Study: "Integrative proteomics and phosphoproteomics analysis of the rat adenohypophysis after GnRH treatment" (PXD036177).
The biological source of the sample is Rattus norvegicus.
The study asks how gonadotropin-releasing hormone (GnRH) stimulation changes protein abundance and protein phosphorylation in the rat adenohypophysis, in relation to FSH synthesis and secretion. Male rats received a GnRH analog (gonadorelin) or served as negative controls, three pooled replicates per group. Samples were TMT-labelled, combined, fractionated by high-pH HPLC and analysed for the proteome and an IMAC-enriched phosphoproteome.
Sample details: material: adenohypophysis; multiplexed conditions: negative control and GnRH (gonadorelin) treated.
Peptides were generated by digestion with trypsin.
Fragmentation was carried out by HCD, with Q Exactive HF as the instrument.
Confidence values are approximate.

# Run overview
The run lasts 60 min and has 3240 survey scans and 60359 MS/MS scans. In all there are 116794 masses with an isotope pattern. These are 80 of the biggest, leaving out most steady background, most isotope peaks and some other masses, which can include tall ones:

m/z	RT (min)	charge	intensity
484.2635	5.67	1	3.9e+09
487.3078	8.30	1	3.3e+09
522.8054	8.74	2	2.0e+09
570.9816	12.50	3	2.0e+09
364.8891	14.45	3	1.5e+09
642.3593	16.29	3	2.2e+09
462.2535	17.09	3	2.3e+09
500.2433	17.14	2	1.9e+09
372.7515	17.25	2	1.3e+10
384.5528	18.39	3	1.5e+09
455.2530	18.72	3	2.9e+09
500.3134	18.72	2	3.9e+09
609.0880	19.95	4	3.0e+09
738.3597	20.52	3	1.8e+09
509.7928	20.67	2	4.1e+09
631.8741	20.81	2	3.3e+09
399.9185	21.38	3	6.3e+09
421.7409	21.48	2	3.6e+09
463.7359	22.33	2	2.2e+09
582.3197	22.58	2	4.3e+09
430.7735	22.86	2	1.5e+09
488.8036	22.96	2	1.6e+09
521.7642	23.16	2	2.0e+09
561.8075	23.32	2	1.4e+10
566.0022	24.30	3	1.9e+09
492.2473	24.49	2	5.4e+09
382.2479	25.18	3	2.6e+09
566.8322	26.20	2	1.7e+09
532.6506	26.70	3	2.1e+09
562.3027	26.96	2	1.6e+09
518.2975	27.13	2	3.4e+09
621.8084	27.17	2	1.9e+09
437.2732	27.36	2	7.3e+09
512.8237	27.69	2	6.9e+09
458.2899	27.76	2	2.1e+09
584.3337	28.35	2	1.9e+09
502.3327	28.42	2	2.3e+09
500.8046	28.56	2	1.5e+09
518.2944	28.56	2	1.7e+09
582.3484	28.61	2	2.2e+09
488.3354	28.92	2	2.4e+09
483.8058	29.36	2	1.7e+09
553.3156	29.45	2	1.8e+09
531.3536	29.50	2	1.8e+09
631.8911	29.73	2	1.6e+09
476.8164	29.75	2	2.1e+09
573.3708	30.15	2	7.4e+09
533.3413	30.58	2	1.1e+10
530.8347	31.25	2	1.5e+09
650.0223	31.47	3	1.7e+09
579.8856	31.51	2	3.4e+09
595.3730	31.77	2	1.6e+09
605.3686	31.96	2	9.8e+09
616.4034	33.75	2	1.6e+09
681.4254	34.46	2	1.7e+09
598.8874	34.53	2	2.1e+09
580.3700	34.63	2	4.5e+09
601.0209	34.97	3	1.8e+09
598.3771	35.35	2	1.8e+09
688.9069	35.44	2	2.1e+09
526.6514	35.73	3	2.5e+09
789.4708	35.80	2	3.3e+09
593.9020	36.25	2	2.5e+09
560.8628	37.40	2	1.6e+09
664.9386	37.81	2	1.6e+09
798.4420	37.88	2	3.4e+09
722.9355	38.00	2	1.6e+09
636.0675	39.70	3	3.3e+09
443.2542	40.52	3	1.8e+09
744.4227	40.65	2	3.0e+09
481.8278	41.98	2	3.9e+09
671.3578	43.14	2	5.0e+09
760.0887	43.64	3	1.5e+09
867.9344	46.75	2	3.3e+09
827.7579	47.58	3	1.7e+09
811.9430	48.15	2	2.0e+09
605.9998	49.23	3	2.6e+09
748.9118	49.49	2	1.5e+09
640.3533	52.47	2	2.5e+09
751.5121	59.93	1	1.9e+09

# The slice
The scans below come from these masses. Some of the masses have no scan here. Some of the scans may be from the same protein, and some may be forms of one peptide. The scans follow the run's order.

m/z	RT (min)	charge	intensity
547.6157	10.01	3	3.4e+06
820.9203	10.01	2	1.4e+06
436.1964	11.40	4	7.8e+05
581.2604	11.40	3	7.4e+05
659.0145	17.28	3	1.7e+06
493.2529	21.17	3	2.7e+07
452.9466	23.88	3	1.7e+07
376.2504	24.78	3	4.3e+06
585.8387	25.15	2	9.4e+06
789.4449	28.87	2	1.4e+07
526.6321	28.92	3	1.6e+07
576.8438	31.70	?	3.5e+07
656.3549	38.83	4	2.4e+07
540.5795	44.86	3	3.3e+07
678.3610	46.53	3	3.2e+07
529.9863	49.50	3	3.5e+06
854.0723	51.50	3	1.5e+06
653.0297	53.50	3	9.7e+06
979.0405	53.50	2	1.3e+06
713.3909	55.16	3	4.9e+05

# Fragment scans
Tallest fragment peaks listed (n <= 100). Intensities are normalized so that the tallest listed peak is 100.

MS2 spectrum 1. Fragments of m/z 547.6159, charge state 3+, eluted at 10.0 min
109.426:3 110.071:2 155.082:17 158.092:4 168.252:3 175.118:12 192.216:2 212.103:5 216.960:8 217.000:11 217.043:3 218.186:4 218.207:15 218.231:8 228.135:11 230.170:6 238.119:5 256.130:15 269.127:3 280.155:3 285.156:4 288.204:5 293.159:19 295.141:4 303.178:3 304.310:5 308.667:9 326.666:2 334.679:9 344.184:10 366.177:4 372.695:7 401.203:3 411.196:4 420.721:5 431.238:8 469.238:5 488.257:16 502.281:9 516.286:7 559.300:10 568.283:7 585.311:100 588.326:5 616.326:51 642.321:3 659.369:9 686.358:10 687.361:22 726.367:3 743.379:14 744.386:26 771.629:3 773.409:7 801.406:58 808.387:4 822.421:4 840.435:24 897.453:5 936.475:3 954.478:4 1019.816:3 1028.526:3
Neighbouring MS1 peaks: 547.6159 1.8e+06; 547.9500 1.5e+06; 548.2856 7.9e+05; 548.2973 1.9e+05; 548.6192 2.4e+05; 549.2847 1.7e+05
Peptide: [TMT6plex]-GSGAGGAGGPGTPGGAQR
How sure: 99%
From: Ras-interacting protein 1 (Rasip1, A0A8L2QHS0)
Identified fragments:
* 585.31 = y6
* 801.41 = b9
* 616.33 = b6
* 744.39 = b8
* 840.44 = y9
* 687.36 = b7
* 293.16 = y6²⁺
* 155.08 = GP internal
* 488.26 = y5
* 256.13 = PGT internal
* 743.38 = y8
* 175.12 = y1
* 686.36 = y7
* 559.30 = b5
* 334.68 = y7-H2O²⁺
* 502.28 = b4
* 659.37 = a7
* 773.41 = a9
* 568.28 = y6-NH3
* 230.17 = cleaved tag
* 897.45 = y10
* 238.12 = PGT-H2O internal
* 420.72 = y9²⁺
* 212.10 = GGP internal
* 822.42 = y9-H2O
* 954.48 = y11
* 158.09 = y1-NH3
* 411.20 = PGGAQ internal
* 936.48 = y11-H2O
* 726.37 = b8-H2O
* 269.13 = GGPG internal
* 303.18 = y2

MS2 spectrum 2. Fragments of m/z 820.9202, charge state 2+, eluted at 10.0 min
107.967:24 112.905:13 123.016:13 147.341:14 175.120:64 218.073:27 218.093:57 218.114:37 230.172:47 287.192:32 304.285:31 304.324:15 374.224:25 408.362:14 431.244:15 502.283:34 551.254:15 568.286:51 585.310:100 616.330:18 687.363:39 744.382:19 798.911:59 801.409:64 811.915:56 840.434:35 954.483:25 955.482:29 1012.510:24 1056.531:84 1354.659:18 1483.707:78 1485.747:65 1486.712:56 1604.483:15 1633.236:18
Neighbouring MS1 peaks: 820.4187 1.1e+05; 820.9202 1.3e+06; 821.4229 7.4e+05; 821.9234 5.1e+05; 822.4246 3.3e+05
Same neutral mass as scan 1, in a different charge state and at about the same time. Recurring here: scan 1's b6, b7, b8, b9, y1, y6, y9 and y11.
Peptide: [TMT6plex]-GSGAGGAGGPGTPGGAQR
How sure: 99%
From: Ras-interacting protein 1 (Rasip1, A0A8L2QHS0)
Identified fragments:
* 585.31 = y6
* 1056.53 = b12
* 801.41 = b9
* 175.12 = y1
* 811.92 = parent-H2O²⁺
* 568.29 = y6-NH3
* 230.17 = cleaved tag
* 687.36 = b7
* 840.43 = y9
* 502.28 = b4
* 287.19 = b1
* 955.48 = b11
* 374.22 = b2
* 954.48 = y11
* 744.38 = b8
* 616.33 = b6
* 1354.66 = y17
* 431.24 = b3

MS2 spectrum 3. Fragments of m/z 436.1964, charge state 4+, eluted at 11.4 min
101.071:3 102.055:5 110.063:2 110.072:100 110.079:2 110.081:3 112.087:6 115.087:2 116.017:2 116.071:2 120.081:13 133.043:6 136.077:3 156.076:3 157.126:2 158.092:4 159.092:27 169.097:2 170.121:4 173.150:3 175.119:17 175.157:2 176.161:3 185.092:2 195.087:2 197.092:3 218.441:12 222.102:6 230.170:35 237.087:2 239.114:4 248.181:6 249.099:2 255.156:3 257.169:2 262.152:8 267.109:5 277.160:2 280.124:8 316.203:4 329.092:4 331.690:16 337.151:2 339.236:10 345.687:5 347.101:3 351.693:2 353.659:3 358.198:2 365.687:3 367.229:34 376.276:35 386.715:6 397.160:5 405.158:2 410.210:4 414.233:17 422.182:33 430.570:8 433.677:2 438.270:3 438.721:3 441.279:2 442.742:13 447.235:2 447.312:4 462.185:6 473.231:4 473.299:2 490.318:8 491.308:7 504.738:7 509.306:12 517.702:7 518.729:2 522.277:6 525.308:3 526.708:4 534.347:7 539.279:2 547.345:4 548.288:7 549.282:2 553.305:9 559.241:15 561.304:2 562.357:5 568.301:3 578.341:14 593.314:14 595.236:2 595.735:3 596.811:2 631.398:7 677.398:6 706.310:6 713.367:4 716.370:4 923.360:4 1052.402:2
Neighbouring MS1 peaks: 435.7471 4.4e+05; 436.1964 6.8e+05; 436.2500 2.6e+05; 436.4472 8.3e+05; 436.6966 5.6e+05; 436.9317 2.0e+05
Peptide: [TMT6plex]-HWHEGC[Carbamidomethyl]FHC[Carbamidomethyl]SR
How sure: 99%
From: Four and a half LIM domains protein 2 (Fhl2, O35115)
Identified fragments:
* 110.07 = immonium H
* 230.17 = cleaved tag
* 367.23 = b1
* 422.18 = y3
* 159.09 = immonium W
* 175.12 = y1
* 559.24 = y4
* 120.08 = immonium F
* 339.24 = a1
* 553.31 = b2
* 280.12 = y4²⁺
* 262.15 = y2
* 517.70 = y8-H2O²⁺
* 112.09 = immonium R-NH3
* 462.19 = y7²⁺
* 706.31 = y5
* 133.04 = immonium C(cam)
* 267.11 = HE internal
* 102.06 = immonium E
* 397.16 = y9³⁺
* 345.69 = b3²⁺
* 923.36 = y7
* 410.21 = b4²⁺
* 526.71 = y8²⁺
* 239.11 = HE-CO internal
* 329.09 = EGC[Carbamidomethyl]-H2O internal
* 158.09 = y1-NH3
* 347.10 = EGC[Carbamidomethyl] internal
* 438.72 = b5²⁺
* 525.31 = a2
* 595.74 = y9²⁺ isotope
* 353.66 = y5²⁺
* 249.10 = HE-H2O internal
* 518.73 = b6²⁺
* 405.16 = y3-NH3
* 433.68 = y6²⁺
* 1052.40 = y8
* 595.24 = y9²⁺
* 277.16 = b2²⁺

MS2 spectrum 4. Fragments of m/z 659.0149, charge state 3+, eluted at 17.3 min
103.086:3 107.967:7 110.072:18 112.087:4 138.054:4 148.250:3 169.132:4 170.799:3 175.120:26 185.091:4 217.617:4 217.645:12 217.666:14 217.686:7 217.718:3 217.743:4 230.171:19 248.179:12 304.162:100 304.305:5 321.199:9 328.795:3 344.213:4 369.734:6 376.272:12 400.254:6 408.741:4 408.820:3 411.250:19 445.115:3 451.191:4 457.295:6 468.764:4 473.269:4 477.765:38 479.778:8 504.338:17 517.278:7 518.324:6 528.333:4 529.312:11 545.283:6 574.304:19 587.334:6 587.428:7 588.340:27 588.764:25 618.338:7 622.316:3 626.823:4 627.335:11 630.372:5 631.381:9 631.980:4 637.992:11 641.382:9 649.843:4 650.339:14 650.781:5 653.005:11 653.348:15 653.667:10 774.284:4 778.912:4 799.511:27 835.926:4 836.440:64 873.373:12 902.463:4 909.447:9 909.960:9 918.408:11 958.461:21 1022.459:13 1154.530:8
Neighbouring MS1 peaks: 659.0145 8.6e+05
Peptide: [TMT6plex]-K[TMT6plex]PDHVPVSSEDER, carrying a sodium ion in place of a proton (+21.982 Da) at an undetermined site
How sure: 90%
From: Ubiquitin-like modifier activating enzyme 6 (Uba6, A0ABK0LTY5)
Identified fragments:
* 304.16 = y2
* 836.44 = b11²⁺
* 175.12 = y1
* 411.25 = b3²⁺
* 230.17 = cleaved tag
* 110.07 = immonium H
* 653.35 = parent-NH3³⁺
* 653.01 = parent-H2O³⁺
* 529.31 = b5²⁺
* 918.41 = y8
* 1154.53 = y10
* 479.78 = b4²⁺
* 587.43 = b1
* 112.09 = immonium R-NH3
* 451.19 = y8-NH3²⁺
* 778.91 = b10²⁺

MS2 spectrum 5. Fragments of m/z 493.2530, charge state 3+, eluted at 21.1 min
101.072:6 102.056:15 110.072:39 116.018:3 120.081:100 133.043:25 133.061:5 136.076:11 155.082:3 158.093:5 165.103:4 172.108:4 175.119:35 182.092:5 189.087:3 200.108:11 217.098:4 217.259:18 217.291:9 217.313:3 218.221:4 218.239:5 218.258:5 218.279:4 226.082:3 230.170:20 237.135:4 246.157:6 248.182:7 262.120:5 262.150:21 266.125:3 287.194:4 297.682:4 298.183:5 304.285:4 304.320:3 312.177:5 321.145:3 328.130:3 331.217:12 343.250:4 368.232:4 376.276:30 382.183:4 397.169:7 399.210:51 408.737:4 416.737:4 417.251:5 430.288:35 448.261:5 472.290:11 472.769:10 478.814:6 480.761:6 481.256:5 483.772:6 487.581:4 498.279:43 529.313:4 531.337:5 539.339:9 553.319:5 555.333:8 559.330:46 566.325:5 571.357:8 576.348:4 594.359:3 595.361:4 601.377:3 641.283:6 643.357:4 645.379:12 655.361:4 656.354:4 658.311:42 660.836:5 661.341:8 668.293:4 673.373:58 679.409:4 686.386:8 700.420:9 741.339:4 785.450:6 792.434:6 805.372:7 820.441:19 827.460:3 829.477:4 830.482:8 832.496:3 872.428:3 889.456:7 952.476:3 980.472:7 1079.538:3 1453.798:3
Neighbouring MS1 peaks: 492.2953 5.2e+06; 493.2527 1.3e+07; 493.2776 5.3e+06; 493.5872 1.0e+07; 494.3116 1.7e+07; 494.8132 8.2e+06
Peptide: [TMT6plex]-TVENFC[Carbamidomethyl]VHSR
How sure: 99%
From: Peptidylprolyl isomerase domain and WD repeat-containing protein 1 (Ppwd1, A6I5F6)
Identified fragments:
* 120.08 = immonium F
* 673.37 = b4
* 399.21 = y3
* 559.33 = b3
* 498.28 = y4
* 658.31 = y5
* 110.07 = immonium H
* 175.12 = y1
* 430.29 = b2
* 133.04 = immonium C(cam)
* 262.15 = y2
* 230.17 = cleaved tag
* 820.44 = b5
* 102.06 = immonium E
* 331.22 = b1
* 645.38 = a4
* 200.11 = y3²⁺
* 805.37 = y6
* 980.47 = b6
* 641.28 = y5-NH3
* 158.09 = y1-NH3
* 531.34 = a3
* 481.26 = y4-NH3
* 262.12 = NF internal
* 237.14 = VH internal
* 382.18 = y3-NH3
* 487.58 = parent-NH3³⁺
* 655.36 = b4-H2O
* 1079.54 = b7
* 952.48 = a6
* 321.15 = y5-NH3²⁺

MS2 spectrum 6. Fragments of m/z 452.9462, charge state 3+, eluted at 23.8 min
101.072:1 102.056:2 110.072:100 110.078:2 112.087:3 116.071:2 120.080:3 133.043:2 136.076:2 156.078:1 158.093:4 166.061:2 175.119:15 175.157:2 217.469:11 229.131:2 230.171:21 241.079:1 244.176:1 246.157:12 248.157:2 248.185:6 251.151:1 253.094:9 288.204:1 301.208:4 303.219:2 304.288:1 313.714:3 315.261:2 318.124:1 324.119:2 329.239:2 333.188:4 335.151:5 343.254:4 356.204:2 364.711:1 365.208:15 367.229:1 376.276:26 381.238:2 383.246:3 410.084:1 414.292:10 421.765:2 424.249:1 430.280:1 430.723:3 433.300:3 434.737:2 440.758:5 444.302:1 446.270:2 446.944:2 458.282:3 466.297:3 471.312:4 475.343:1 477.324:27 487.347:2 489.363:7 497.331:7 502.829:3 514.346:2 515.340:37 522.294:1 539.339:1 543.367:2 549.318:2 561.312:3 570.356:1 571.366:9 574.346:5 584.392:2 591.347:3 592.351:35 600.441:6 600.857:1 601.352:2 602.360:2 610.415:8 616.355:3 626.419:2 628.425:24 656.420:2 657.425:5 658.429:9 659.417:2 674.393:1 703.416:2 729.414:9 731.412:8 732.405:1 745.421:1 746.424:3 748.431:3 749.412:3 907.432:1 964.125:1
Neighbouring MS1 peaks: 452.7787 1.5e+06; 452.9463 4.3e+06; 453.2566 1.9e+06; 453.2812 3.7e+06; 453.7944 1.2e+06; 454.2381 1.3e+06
Peptide: [TMT6plex]-ALTIHDTK[TMT6plex]
How sure: 99%
From: Ubiquitin-like modifier activating enzyme 6 (Uba6, A0ABK0LTY5)
Identified fragments:
* 110.07 = immonium H
* 515.34 = b3
* 592.35 = y3
* 477.32 = y2
* 376.28 = y1
* 628.43 = b4
* 230.17 = cleaved tag
* 365.21 = y4²⁺
* 414.29 = b2
* 253.09 = HD internal
* 729.41 = y4
* 610.42 = b4-H2O
* 497.33 = b3-H2O
* 574.35 = y3-H2O
* 440.76 = b6²⁺
* 301.21 = b1
* 383.25 = b5²⁺
* 356.20 = y4-H2O²⁺
* 487.35 = a3
* 446.94 = parent-H2O³⁺
* 251.15 = IH internal

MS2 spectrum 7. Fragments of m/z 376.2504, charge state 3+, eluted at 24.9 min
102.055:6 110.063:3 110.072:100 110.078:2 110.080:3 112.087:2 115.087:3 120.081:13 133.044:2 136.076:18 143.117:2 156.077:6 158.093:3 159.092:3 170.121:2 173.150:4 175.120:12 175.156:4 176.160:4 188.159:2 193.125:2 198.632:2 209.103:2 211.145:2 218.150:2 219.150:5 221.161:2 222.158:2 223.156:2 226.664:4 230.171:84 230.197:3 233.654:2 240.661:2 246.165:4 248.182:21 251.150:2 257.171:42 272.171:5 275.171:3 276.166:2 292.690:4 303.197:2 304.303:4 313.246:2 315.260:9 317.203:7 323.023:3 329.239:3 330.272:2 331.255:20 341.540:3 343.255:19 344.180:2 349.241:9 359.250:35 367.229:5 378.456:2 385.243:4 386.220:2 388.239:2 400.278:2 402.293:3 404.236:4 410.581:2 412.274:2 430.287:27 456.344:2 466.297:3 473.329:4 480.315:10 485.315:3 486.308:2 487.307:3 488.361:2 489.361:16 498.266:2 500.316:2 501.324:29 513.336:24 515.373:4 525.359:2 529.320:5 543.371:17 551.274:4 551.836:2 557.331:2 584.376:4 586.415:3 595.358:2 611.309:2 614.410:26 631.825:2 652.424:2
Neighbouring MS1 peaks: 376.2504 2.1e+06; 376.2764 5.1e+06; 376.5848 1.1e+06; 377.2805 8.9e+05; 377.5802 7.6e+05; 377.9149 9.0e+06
Peptide: [TMT6plex]-LLSRRPR
How sure: 45%
Could also be: other, probability 55%
From: Ubiquitin-like modifier activating enzyme 6 (Uba6, A0ABK0LTY5), if the peptide is right
Identified fragments:
* 230.17 = cleaved tag
* 343.26 = b1
* 543.37 = b3
* 175.12 = y1
* 315.26 = a1
* 272.17 = y2
* 584.38 = y4
* 515.37 = a3
* 292.69 = y4²⁺
* 158.09 = y1-NH3
* 525.36 = b3-H2O
* 456.34 = b2
* 112.09 = immonium R-NH3

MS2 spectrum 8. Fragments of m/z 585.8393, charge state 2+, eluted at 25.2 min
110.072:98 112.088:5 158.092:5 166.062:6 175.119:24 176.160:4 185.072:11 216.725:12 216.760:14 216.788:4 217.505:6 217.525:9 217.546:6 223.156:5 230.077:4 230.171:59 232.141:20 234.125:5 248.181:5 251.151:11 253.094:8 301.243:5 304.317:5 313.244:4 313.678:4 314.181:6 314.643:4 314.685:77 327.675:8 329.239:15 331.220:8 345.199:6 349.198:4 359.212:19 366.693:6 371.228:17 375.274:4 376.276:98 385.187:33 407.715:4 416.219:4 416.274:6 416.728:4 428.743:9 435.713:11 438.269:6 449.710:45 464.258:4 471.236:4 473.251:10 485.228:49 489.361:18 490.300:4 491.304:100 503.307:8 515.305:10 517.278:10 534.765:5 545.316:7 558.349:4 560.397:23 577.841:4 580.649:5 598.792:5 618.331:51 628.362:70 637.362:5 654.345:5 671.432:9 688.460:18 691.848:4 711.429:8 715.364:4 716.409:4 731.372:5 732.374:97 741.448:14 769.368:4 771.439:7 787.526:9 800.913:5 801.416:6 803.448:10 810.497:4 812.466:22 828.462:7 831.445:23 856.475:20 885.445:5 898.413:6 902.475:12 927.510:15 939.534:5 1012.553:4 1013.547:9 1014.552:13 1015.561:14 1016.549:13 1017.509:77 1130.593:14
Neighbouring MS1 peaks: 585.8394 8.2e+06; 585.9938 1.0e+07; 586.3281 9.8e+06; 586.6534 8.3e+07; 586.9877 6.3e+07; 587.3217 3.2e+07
Peptide: [TMT6plex]-EPALAVEGR
How sure: 90%
From: Peptidylprolyl isomerase domain and WD repeat-containing protein 1 (Ppwd1, A6I5F6)
Identified fragments:
* 230.17 = cleaved tag
* 175.12 = y1
* 812.47 = y8
* 232.14 = y2
* 359.21 = b1
* 331.22 = a1
* 711.43 = b5
* 314.18 = y6-NH3²⁺
* 158.09 = y1-NH3
* 112.09 = immonium R-NH3
* 939.53 = b7
* 349.20 = y7-H2O²⁺
* 810.50 = b6
Likely interfering peptide: [TMT6plex]-VSSDNVADLHDK[TMT6plex], 3+, precursor 586.65. Ions: y1 376.28, b2 416.27, y2 491.30, b3 503.31, b4 618.33, y3 628.36, b5 732.37, y4 741.45, b6 831.45, y5 856.48, b7 902.48, y6 927.51, b8 1017.51, b9 1130.59

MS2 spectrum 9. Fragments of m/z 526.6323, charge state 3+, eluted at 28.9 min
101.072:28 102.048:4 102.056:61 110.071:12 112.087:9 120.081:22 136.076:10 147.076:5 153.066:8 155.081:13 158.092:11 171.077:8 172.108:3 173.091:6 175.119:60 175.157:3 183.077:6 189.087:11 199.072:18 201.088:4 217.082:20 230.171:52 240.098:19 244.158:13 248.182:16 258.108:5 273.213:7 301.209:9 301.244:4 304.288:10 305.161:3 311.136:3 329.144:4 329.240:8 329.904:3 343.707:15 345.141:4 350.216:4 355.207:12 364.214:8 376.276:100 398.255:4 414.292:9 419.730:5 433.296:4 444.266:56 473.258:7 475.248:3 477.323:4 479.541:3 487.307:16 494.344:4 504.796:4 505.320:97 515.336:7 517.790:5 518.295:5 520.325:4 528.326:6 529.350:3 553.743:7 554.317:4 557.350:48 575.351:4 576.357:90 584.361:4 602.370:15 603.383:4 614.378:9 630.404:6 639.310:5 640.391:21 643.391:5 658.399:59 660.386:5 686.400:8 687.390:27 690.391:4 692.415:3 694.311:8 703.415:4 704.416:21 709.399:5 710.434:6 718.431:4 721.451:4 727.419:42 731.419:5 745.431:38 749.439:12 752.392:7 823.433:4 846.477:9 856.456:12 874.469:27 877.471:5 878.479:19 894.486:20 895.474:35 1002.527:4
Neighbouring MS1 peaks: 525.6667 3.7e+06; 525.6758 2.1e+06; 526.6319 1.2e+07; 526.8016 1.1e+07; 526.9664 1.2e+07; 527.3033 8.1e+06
Peptide: [TMT6plex]-VDLTSEQAEK[TMT6plex]
How sure: 99%
From: Family with sequence similarity 98, member B (Fam98b, D4AE02)
Identified fragments:
* 376.28 = y1
* 505.32 = y2
* 576.36 = y3
* 102.06 = immonium E
* 658.40 = b4
* 444.27 = b2
* 230.17 = cleaved tag
* 557.35 = b3
* 727.42 = b5-H2O
* 745.43 = b5
* 101.07 = immonium Q
* 687.39 = y4-NH3
* 874.47 = b6
* 640.39 = b4-H2O
* 704.42 = y4
* 217.08 = SE internal
* 240.10 = EQ-H2O internal
* 199.07 = SE-H2O internal
* 487.31 = y2-H2O
* 343.71 = y4-H2O²⁺
* 244.16 = y2-H2O²⁺
* 856.46 = b6-H2O
* 189.09 = TS internal
* 846.48 = a6
* 329.24 = b1
* 171.08 = TS-H2O internal
* 686.40 = y4-H2O
* 630.40 = a4
* 173.09 = AE-CO internal
* 183.08 = AE-H2O internal
* 258.11 = EQ internal
* 201.09 = AE internal
* 1002.53 = b7
* 345.14 = SEQ internal
* 329.14 = EQA internal
* 301.24 = a1
* 311.14 = EQA-H2O internal
* 529.35 = a3

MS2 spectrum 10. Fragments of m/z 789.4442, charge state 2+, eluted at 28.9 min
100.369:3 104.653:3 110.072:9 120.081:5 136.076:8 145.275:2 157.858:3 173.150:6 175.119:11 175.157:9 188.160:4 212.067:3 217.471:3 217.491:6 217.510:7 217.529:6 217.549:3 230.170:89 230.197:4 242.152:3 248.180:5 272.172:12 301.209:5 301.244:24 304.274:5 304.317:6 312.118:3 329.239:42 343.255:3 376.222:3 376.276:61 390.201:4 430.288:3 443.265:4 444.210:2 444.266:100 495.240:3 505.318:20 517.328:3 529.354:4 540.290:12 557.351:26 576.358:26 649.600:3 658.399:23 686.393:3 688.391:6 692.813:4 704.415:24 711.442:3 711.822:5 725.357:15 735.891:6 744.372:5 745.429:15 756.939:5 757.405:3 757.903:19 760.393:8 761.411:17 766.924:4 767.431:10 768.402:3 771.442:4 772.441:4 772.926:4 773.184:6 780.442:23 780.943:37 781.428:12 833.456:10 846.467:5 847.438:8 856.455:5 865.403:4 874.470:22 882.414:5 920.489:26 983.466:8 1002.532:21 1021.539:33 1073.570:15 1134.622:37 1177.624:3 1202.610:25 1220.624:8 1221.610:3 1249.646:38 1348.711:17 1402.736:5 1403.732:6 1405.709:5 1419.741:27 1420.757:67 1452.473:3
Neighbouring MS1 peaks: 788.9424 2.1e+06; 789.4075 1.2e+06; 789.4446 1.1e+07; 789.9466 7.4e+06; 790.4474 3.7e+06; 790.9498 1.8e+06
Same neutral mass as scan 9, in a different charge state and at about the same time. Shared peaks include that scan's b4, b5, b6, b7, y1, y2, y3 and y4.
Peptide: [TMT6plex]-VDLTSEQAEK[TMT6plex]
How sure: 99%
From: Family with sequence similarity 98, member B (Fam98b, D4AE02)
Identified fragments:
* 444.27 = b2
* 230.17 = cleaved tag
* 376.28 = y1
* 329.24 = b1
* 1249.65 = y9
* 780.94 = parent-H2O²⁺ isotope
* 1134.62 = y8
* 1021.54 = y7
* 557.35 = b3
* 920.49 = y6
* 576.36 = y3
* 1202.61 = b9
* 704.42 = y4
* 301.24 = a1
* 780.44 = parent-H2O²⁺
* 658.40 = b4
* 874.47 = b6
* 1002.53 = b7
* 505.32 = y2
* 745.43 = b5
* 1073.57 = b8
* 833.46 = y5
* 856.46 = b6-H2O
* 529.35 = a3

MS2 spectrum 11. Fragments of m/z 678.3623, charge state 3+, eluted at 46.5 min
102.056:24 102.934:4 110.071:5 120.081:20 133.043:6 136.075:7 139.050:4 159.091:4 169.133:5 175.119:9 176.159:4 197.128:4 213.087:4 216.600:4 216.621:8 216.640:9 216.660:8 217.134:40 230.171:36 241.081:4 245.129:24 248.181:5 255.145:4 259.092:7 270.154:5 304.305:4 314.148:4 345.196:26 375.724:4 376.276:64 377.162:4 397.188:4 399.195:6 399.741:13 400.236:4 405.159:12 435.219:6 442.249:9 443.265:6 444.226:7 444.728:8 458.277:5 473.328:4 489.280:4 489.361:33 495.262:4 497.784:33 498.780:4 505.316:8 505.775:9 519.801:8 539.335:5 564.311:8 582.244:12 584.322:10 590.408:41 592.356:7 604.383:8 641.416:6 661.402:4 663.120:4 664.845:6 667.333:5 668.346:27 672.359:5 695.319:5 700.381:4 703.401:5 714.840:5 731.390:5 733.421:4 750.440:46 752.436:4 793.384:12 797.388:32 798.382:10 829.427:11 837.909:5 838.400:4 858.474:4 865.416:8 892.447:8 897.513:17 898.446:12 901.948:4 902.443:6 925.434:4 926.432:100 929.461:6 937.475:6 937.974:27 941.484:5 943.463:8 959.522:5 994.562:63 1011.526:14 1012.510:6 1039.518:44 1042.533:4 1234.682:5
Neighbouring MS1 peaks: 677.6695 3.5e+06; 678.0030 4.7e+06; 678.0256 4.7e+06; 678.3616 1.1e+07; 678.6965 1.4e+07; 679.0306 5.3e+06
Peptide: [TMT6plex]-DPPEEEIPFC[Carbamidomethyl]TLK[TMT6plex]
How sure: 99%
From: Ubiquitin-like modifier activating enzyme 6 (Uba6, A0ABK0LTY5)
Identified fragments:
* 926.43 = b6
* 376.28 = y1
* 994.56 = y6
* 750.44 = y4
* 1039.52 = b7
* 590.41 = y3
* 217.13 = PF-CO internal
* 230.17 = cleaved tag
* 489.36 = y2
* 497.78 = y6²⁺
* 797.39 = b5
* 668.35 = b4
* 345.20 = b1
* 245.13 = PF internal
* 102.06 = immonium E
* 120.08 = immonium F
* 897.51 = y5
* 1011.53 = a7
* 582.24 = PPEEE internal
* 405.16 = PFC[Carbamidomethyl] internal
* 442.25 = b2
* 259.09 = EE internal
* 133.04 = immonium C(cam)
* 672.36 = parent-H2O³⁺
* 375.72 = y4²⁺
* 733.42 = y4-NH3
* 241.08 = EE-H2O internal

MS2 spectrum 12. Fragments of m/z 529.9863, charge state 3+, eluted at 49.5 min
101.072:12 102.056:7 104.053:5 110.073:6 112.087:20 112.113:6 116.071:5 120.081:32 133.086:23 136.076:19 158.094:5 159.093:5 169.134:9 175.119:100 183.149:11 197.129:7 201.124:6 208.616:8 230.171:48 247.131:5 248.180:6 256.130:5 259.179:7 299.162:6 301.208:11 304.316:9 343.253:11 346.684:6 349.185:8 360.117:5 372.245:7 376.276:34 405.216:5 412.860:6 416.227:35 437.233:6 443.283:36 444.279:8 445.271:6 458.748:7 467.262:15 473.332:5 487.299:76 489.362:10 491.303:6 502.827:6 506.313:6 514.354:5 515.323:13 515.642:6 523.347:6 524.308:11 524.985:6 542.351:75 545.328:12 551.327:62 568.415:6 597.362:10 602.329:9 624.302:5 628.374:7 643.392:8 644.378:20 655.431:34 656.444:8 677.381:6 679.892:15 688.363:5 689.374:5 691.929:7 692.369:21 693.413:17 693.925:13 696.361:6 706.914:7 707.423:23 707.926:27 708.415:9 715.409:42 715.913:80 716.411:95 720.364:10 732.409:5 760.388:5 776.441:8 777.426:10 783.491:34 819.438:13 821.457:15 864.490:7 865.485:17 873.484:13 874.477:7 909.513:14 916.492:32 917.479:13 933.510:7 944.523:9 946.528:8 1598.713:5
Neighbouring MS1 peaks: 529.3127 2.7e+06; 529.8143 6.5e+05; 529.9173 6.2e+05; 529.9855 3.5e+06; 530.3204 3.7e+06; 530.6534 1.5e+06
Peptide: [TMT6plex]-AAAVLPVLDLAQR + a sodium ion in place of a proton (+21.982 Da) (site open)
How sure: 90%
From: NADH dehydrogenase [ubiquinone] flavoprotein 2, mitochondrial (Ndufv2, P19234)
Identified fragments:
* 175.12 = y1
* 487.30 = y4
* 542.35 = b4
* 230.17 = cleaved tag
* 443.28 = b3
* 655.43 = b5
* 916.49 = y8-NH3
* 112.09 = immonium R-NH3
* 644.38 = y12²⁺
* 467.26 = y8²⁺
* 819.44 = y7-NH3
* 101.07 = immonium Q
* 301.21 = b1
* 524.31 = parent-NH3³⁺
* 720.36 = y6-NH3
* 372.25 = b2
* 933.51 = y8
* 458.75 = y8-NH3²⁺
* 624.30 = y5
* 158.09 = y1-NH3
* 514.35 = a4

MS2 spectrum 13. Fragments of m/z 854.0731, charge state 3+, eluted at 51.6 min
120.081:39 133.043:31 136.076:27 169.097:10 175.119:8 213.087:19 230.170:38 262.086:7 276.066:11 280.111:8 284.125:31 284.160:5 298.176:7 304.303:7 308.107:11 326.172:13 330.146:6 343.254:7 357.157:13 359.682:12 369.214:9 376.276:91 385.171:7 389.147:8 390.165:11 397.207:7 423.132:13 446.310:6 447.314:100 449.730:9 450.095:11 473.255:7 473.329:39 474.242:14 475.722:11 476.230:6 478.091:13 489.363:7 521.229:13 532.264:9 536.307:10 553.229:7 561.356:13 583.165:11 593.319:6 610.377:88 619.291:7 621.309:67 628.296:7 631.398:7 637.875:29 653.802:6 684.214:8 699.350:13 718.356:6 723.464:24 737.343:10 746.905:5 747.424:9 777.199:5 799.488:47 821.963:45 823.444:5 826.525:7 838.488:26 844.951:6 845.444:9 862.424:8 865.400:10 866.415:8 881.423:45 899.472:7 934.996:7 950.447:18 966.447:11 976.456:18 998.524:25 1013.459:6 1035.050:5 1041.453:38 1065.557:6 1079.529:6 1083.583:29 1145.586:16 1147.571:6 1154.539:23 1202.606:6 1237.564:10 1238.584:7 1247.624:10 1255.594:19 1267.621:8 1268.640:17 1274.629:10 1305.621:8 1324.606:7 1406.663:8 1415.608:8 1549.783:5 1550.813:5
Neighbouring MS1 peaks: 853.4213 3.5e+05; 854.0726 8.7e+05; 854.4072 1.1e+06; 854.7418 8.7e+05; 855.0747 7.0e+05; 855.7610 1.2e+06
Peptide: [TMT6plex]-DEFPYC[Carbamidomethyl]LTC[Carbamidomethyl]FC[Carbamidomethyl]DLYAK[TMT6plex]
How sure: 99%
From: Four and a half LIM domains protein 2 (Fhl2, O35115)
Identified fragments:
* 447.31 = y2
* 376.28 = y1
* 610.38 = y3
* 621.31 = b3
* 881.42 = b5
* 120.08 = immonium F
* 1041.45 = b6
* 230.17 = cleaved tag
* 133.04 = immonium C(cam)
* 136.08 = immonium Y
* 838.49 = y5
* 998.52 = y6
* 723.46 = y4
* 1154.54 = b7
* 1255.59 = b8
* 1145.59 = y7
* 474.24 = b2
* 423.13 = FC[Carbamidomethyl]D internal
* 583.17 = C[Carbamidomethyl]FC[Carbamidomethyl]D internal
* 308.11 = C[Carbamidomethyl]F internal
* 276.07 = C[Carbamidomethyl]D internal
* 1237.56 = b8-H2O
* 1305.62 = y8
* 389.15 = C[Carbamidomethyl]DL internal
* 280.11 = C[Carbamidomethyl]F-CO internal
* 1406.66 = y9
* 1415.61 = b9
* 262.09 = TC[Carbamidomethyl] internal
* 593.32 = a3
* 718.36 = b4
* 1013.46 = a6

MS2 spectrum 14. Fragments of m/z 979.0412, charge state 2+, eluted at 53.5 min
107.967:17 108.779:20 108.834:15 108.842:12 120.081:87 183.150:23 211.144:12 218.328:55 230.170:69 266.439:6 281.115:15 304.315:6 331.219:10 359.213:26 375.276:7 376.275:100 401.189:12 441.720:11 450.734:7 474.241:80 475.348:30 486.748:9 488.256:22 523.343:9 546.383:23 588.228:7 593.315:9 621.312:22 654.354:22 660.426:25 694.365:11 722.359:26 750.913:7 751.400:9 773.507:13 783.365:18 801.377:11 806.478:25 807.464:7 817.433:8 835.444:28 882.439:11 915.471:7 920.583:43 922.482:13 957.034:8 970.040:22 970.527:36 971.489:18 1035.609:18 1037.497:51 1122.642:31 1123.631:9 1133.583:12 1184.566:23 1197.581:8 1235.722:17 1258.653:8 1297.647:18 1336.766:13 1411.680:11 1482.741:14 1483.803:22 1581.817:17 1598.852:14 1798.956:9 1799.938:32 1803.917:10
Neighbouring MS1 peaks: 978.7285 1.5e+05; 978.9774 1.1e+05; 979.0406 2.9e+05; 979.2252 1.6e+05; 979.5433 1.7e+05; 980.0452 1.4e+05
Peptide: [TMT6plex]-EDFTLSDFINAVK[TMT6plex]
How sure: 99%
From: Ubiquitin-like modifier activating enzyme 6 (Uba6, A0ABK0LTY5)
Identified fragments:
* 376.28 = y1
* 120.08 = immonium F
* 474.24 = b2
* 230.17 = cleaved tag
* 1037.50 = b7
* 920.58 = y6
* 970.53 = parent-NH3²⁺
* 1122.64 = y8
* 475.35 = y2
* 835.44 = b5
* 359.21 = b1
* 722.36 = b4
* 660.43 = y4
* 1184.57 = b8
* 546.38 = y3
* 970.04 = parent-H2O²⁺
* 621.31 = b3
* 1035.61 = y7
* 1297.65 = b9
* 1581.82 = b12
* 1235.72 = y9
* 1482.74 = b11
* 1598.85 = y12
* 922.48 = b6
* 773.51 = y5
* 1336.77 = y10
* 1411.68 = b10
* 694.37 = a4
* 331.22 = a1
* 593.32 = a3
* 817.43 = b5-H2O

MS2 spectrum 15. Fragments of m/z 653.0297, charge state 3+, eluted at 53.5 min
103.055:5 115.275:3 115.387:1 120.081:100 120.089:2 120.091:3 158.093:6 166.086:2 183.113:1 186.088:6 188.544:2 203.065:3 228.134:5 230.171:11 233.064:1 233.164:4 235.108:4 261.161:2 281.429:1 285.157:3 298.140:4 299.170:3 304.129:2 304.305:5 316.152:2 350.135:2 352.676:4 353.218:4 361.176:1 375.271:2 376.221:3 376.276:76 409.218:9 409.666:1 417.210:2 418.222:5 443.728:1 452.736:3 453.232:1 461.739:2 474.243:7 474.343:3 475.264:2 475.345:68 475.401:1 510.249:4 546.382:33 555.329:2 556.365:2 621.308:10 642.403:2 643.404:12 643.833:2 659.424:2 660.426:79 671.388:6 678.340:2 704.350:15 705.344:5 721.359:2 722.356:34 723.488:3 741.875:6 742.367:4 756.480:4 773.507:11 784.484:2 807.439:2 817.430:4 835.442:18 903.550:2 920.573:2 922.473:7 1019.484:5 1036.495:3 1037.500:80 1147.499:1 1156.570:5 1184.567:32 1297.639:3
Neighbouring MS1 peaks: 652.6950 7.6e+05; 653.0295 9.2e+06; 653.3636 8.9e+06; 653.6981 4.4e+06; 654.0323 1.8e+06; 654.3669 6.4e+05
Same neutral mass as scan 14, at another charge and at about the same time. Shared peaks include that scan's b7, b8, y1, y2, y3, y4, y5 and y6.
Peptide: [TMT6plex]-EDFTLSDFINAVK[TMT6plex]
How sure: 99%
From: Ubiquitin-like modifier activating enzyme 6 (Uba6, A0ABK0LTY5)
Identified fragments:
* 120.08 = immonium F
* 1037.50 = b7
* 660.43 = y4
* 376.28 = y1
* 475.35 = y2
* 722.36 = b4
* 546.38 = y3
* 1184.57 = b8
* 835.44 = b5
* 704.35 = b4-H2O
* 643.40 = y4-NH3
* 230.17 = cleaved tag
* 773.51 = y5
* 621.31 = b3
* 922.47 = b6
* 474.24 = b2
* 186.09 = NA internal
* 158.09 = NA-CO internal
* 1156.57 = a8
* 228.13 = IN internal
* 1019.48 = b7-H2O
* 756.48 = y5-NH3
* 298.14 = LSD-H2O internal
* 817.43 = b5-H2O
* 233.16 = FI-CO internal
* 285.16 = NAV internal
* 203.07 = SD internal
* 299.17 = INA internal
* 261.16 = FI internal
* 350.14 = SDF internal
* 316.15 = LSD internal
* 920.57 = y6
* 903.55 = y6-NH3

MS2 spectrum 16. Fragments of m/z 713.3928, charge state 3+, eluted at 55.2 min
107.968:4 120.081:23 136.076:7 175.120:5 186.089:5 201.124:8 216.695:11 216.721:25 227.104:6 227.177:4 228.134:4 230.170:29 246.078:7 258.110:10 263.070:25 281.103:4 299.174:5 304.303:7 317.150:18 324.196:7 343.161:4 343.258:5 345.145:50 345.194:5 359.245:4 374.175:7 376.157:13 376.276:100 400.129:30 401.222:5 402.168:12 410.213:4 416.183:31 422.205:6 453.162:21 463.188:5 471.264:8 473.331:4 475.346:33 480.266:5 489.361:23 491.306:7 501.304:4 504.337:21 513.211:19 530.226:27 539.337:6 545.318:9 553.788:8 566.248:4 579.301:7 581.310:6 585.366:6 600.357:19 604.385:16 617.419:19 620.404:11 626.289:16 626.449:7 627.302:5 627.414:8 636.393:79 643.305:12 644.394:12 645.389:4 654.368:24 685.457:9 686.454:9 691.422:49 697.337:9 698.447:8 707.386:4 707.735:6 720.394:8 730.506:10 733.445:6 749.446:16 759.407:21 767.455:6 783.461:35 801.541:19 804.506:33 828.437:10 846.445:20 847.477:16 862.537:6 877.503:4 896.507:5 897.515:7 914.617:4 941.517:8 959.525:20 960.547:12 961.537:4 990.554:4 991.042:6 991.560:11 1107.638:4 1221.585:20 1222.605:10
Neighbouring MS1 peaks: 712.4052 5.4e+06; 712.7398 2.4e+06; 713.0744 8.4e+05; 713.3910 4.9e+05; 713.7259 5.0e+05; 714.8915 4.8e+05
Peptide: [TMT6plex]-DLSVDSLM[Oxidation]DILSEVK[TMT6plex]
How sure: 99%
From: Ubiquitin-like modifier activating enzyme 6 (Uba6, A0ABK0LTY5)
Identified fragments:
* 376.28 = y1
* 691.42 = y4
* 804.51 = y5
* 475.35 = y2
* 230.17 = cleaved tag
* 759.41 = b5
* 846.45 = b6
* 959.53 = b7
* 1221.59 = b9
* 604.39 = y3
* 376.16 = LM[Oxidation]D internal
* 644.39 = b4
* 828.44 = b6-H2O
* 545.32 = b3
* 941.52 = b7-H2O
* 463.19 = DSLM[Oxidation] internal
* 345.19 = b1
* 707.39 = parent-H2O³⁺
* 359.25 = y1-NH3

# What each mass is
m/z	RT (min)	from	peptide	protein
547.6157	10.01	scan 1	[TMT6plex]-GSGAGGAGGPGTPGGAQR	Rasip1
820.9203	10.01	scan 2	[TMT6plex]-GSGAGGAGGPGTPGGAQR	Rasip1
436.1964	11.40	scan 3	[TMT6plex]-HWHEGC[Carbamidomethyl]FHC[Carbamidomethyl]SR	Fhl2
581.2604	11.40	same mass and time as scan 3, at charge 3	[TMT6plex]-HWHEGC[Carbamidomethyl]FHC[Carbamidomethyl]SR	Fhl2
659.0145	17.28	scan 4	[TMT6plex]-K[TMT6plex]PDHVPVSSEDER with a sodium ion in place of a proton (+21.982 Da) (unlocalised)	Uba6
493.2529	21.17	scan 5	[TMT6plex]-TVENFC[Carbamidomethyl]VHSR	Ppwd1
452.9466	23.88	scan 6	[TMT6plex]-ALTIHDTK[TMT6plex]	Uba6
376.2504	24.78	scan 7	[TMT6plex]-LLSRRPR (only a guess)	Uba6, if the peptide is right
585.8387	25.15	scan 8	[TMT6plex]-EPALAVEGR	Ppwd1
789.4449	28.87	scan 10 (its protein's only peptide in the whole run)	[TMT6plex]-VDLTSEQAEK[TMT6plex]	Fam98b (rests on one peptide)
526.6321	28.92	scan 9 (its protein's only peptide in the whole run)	[TMT6plex]-VDLTSEQAEK[TMT6plex]	Fam98b (rests on one peptide)
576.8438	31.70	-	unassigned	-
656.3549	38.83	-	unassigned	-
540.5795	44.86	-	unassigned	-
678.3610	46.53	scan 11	[TMT6plex]-DPPEEEIPFC[Carbamidomethyl]TLK[TMT6plex]	Uba6
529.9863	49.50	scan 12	[TMT6plex]-AAAVLPVLDLAQR with a sodium ion in place of a proton (+21.982 Da); the site is not settled	Ndufv2
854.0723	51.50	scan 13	[TMT6plex]-DEFPYC[Carbamidomethyl]LTC[Carbamidomethyl]FC[Carbamidomethyl]DLYAK[TMT6plex]	Fhl2
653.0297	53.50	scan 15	[TMT6plex]-EDFTLSDFINAVK[TMT6plex]	Uba6
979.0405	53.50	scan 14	[TMT6plex]-EDFTLSDFINAVK[TMT6plex]	Uba6
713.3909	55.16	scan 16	[TMT6plex]-DLSVDSLM[Oxidation]DILSEVK[TMT6plex]	Uba6

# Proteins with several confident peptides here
- Scans 3 and 13: 2 peptides of Four and a half LIM domains protein 2 (Fhl2, O35115). These scans cover residues 60-70 and 204-219 of its 279 residues.
- Scans 4, 6, 11, 14, 15 and 16: 5 peptides of Ubiquitin-like modifier activating enzyme 6 (Uba6, A0ABK0LTY5). These scans cover residues 351-358, 880-892, 1041-1055, 1074-1086 and 1228-1240 of its 1317 residues. Scan 7 may belong here too.
- Scans 5 and 8: 2 peptides of Peptidylprolyl isomerase domain and WD repeat-containing protein 1 (Ppwd1, A6I5F6). These scans cover residues 31-39 and 515-524 of its 646 residues.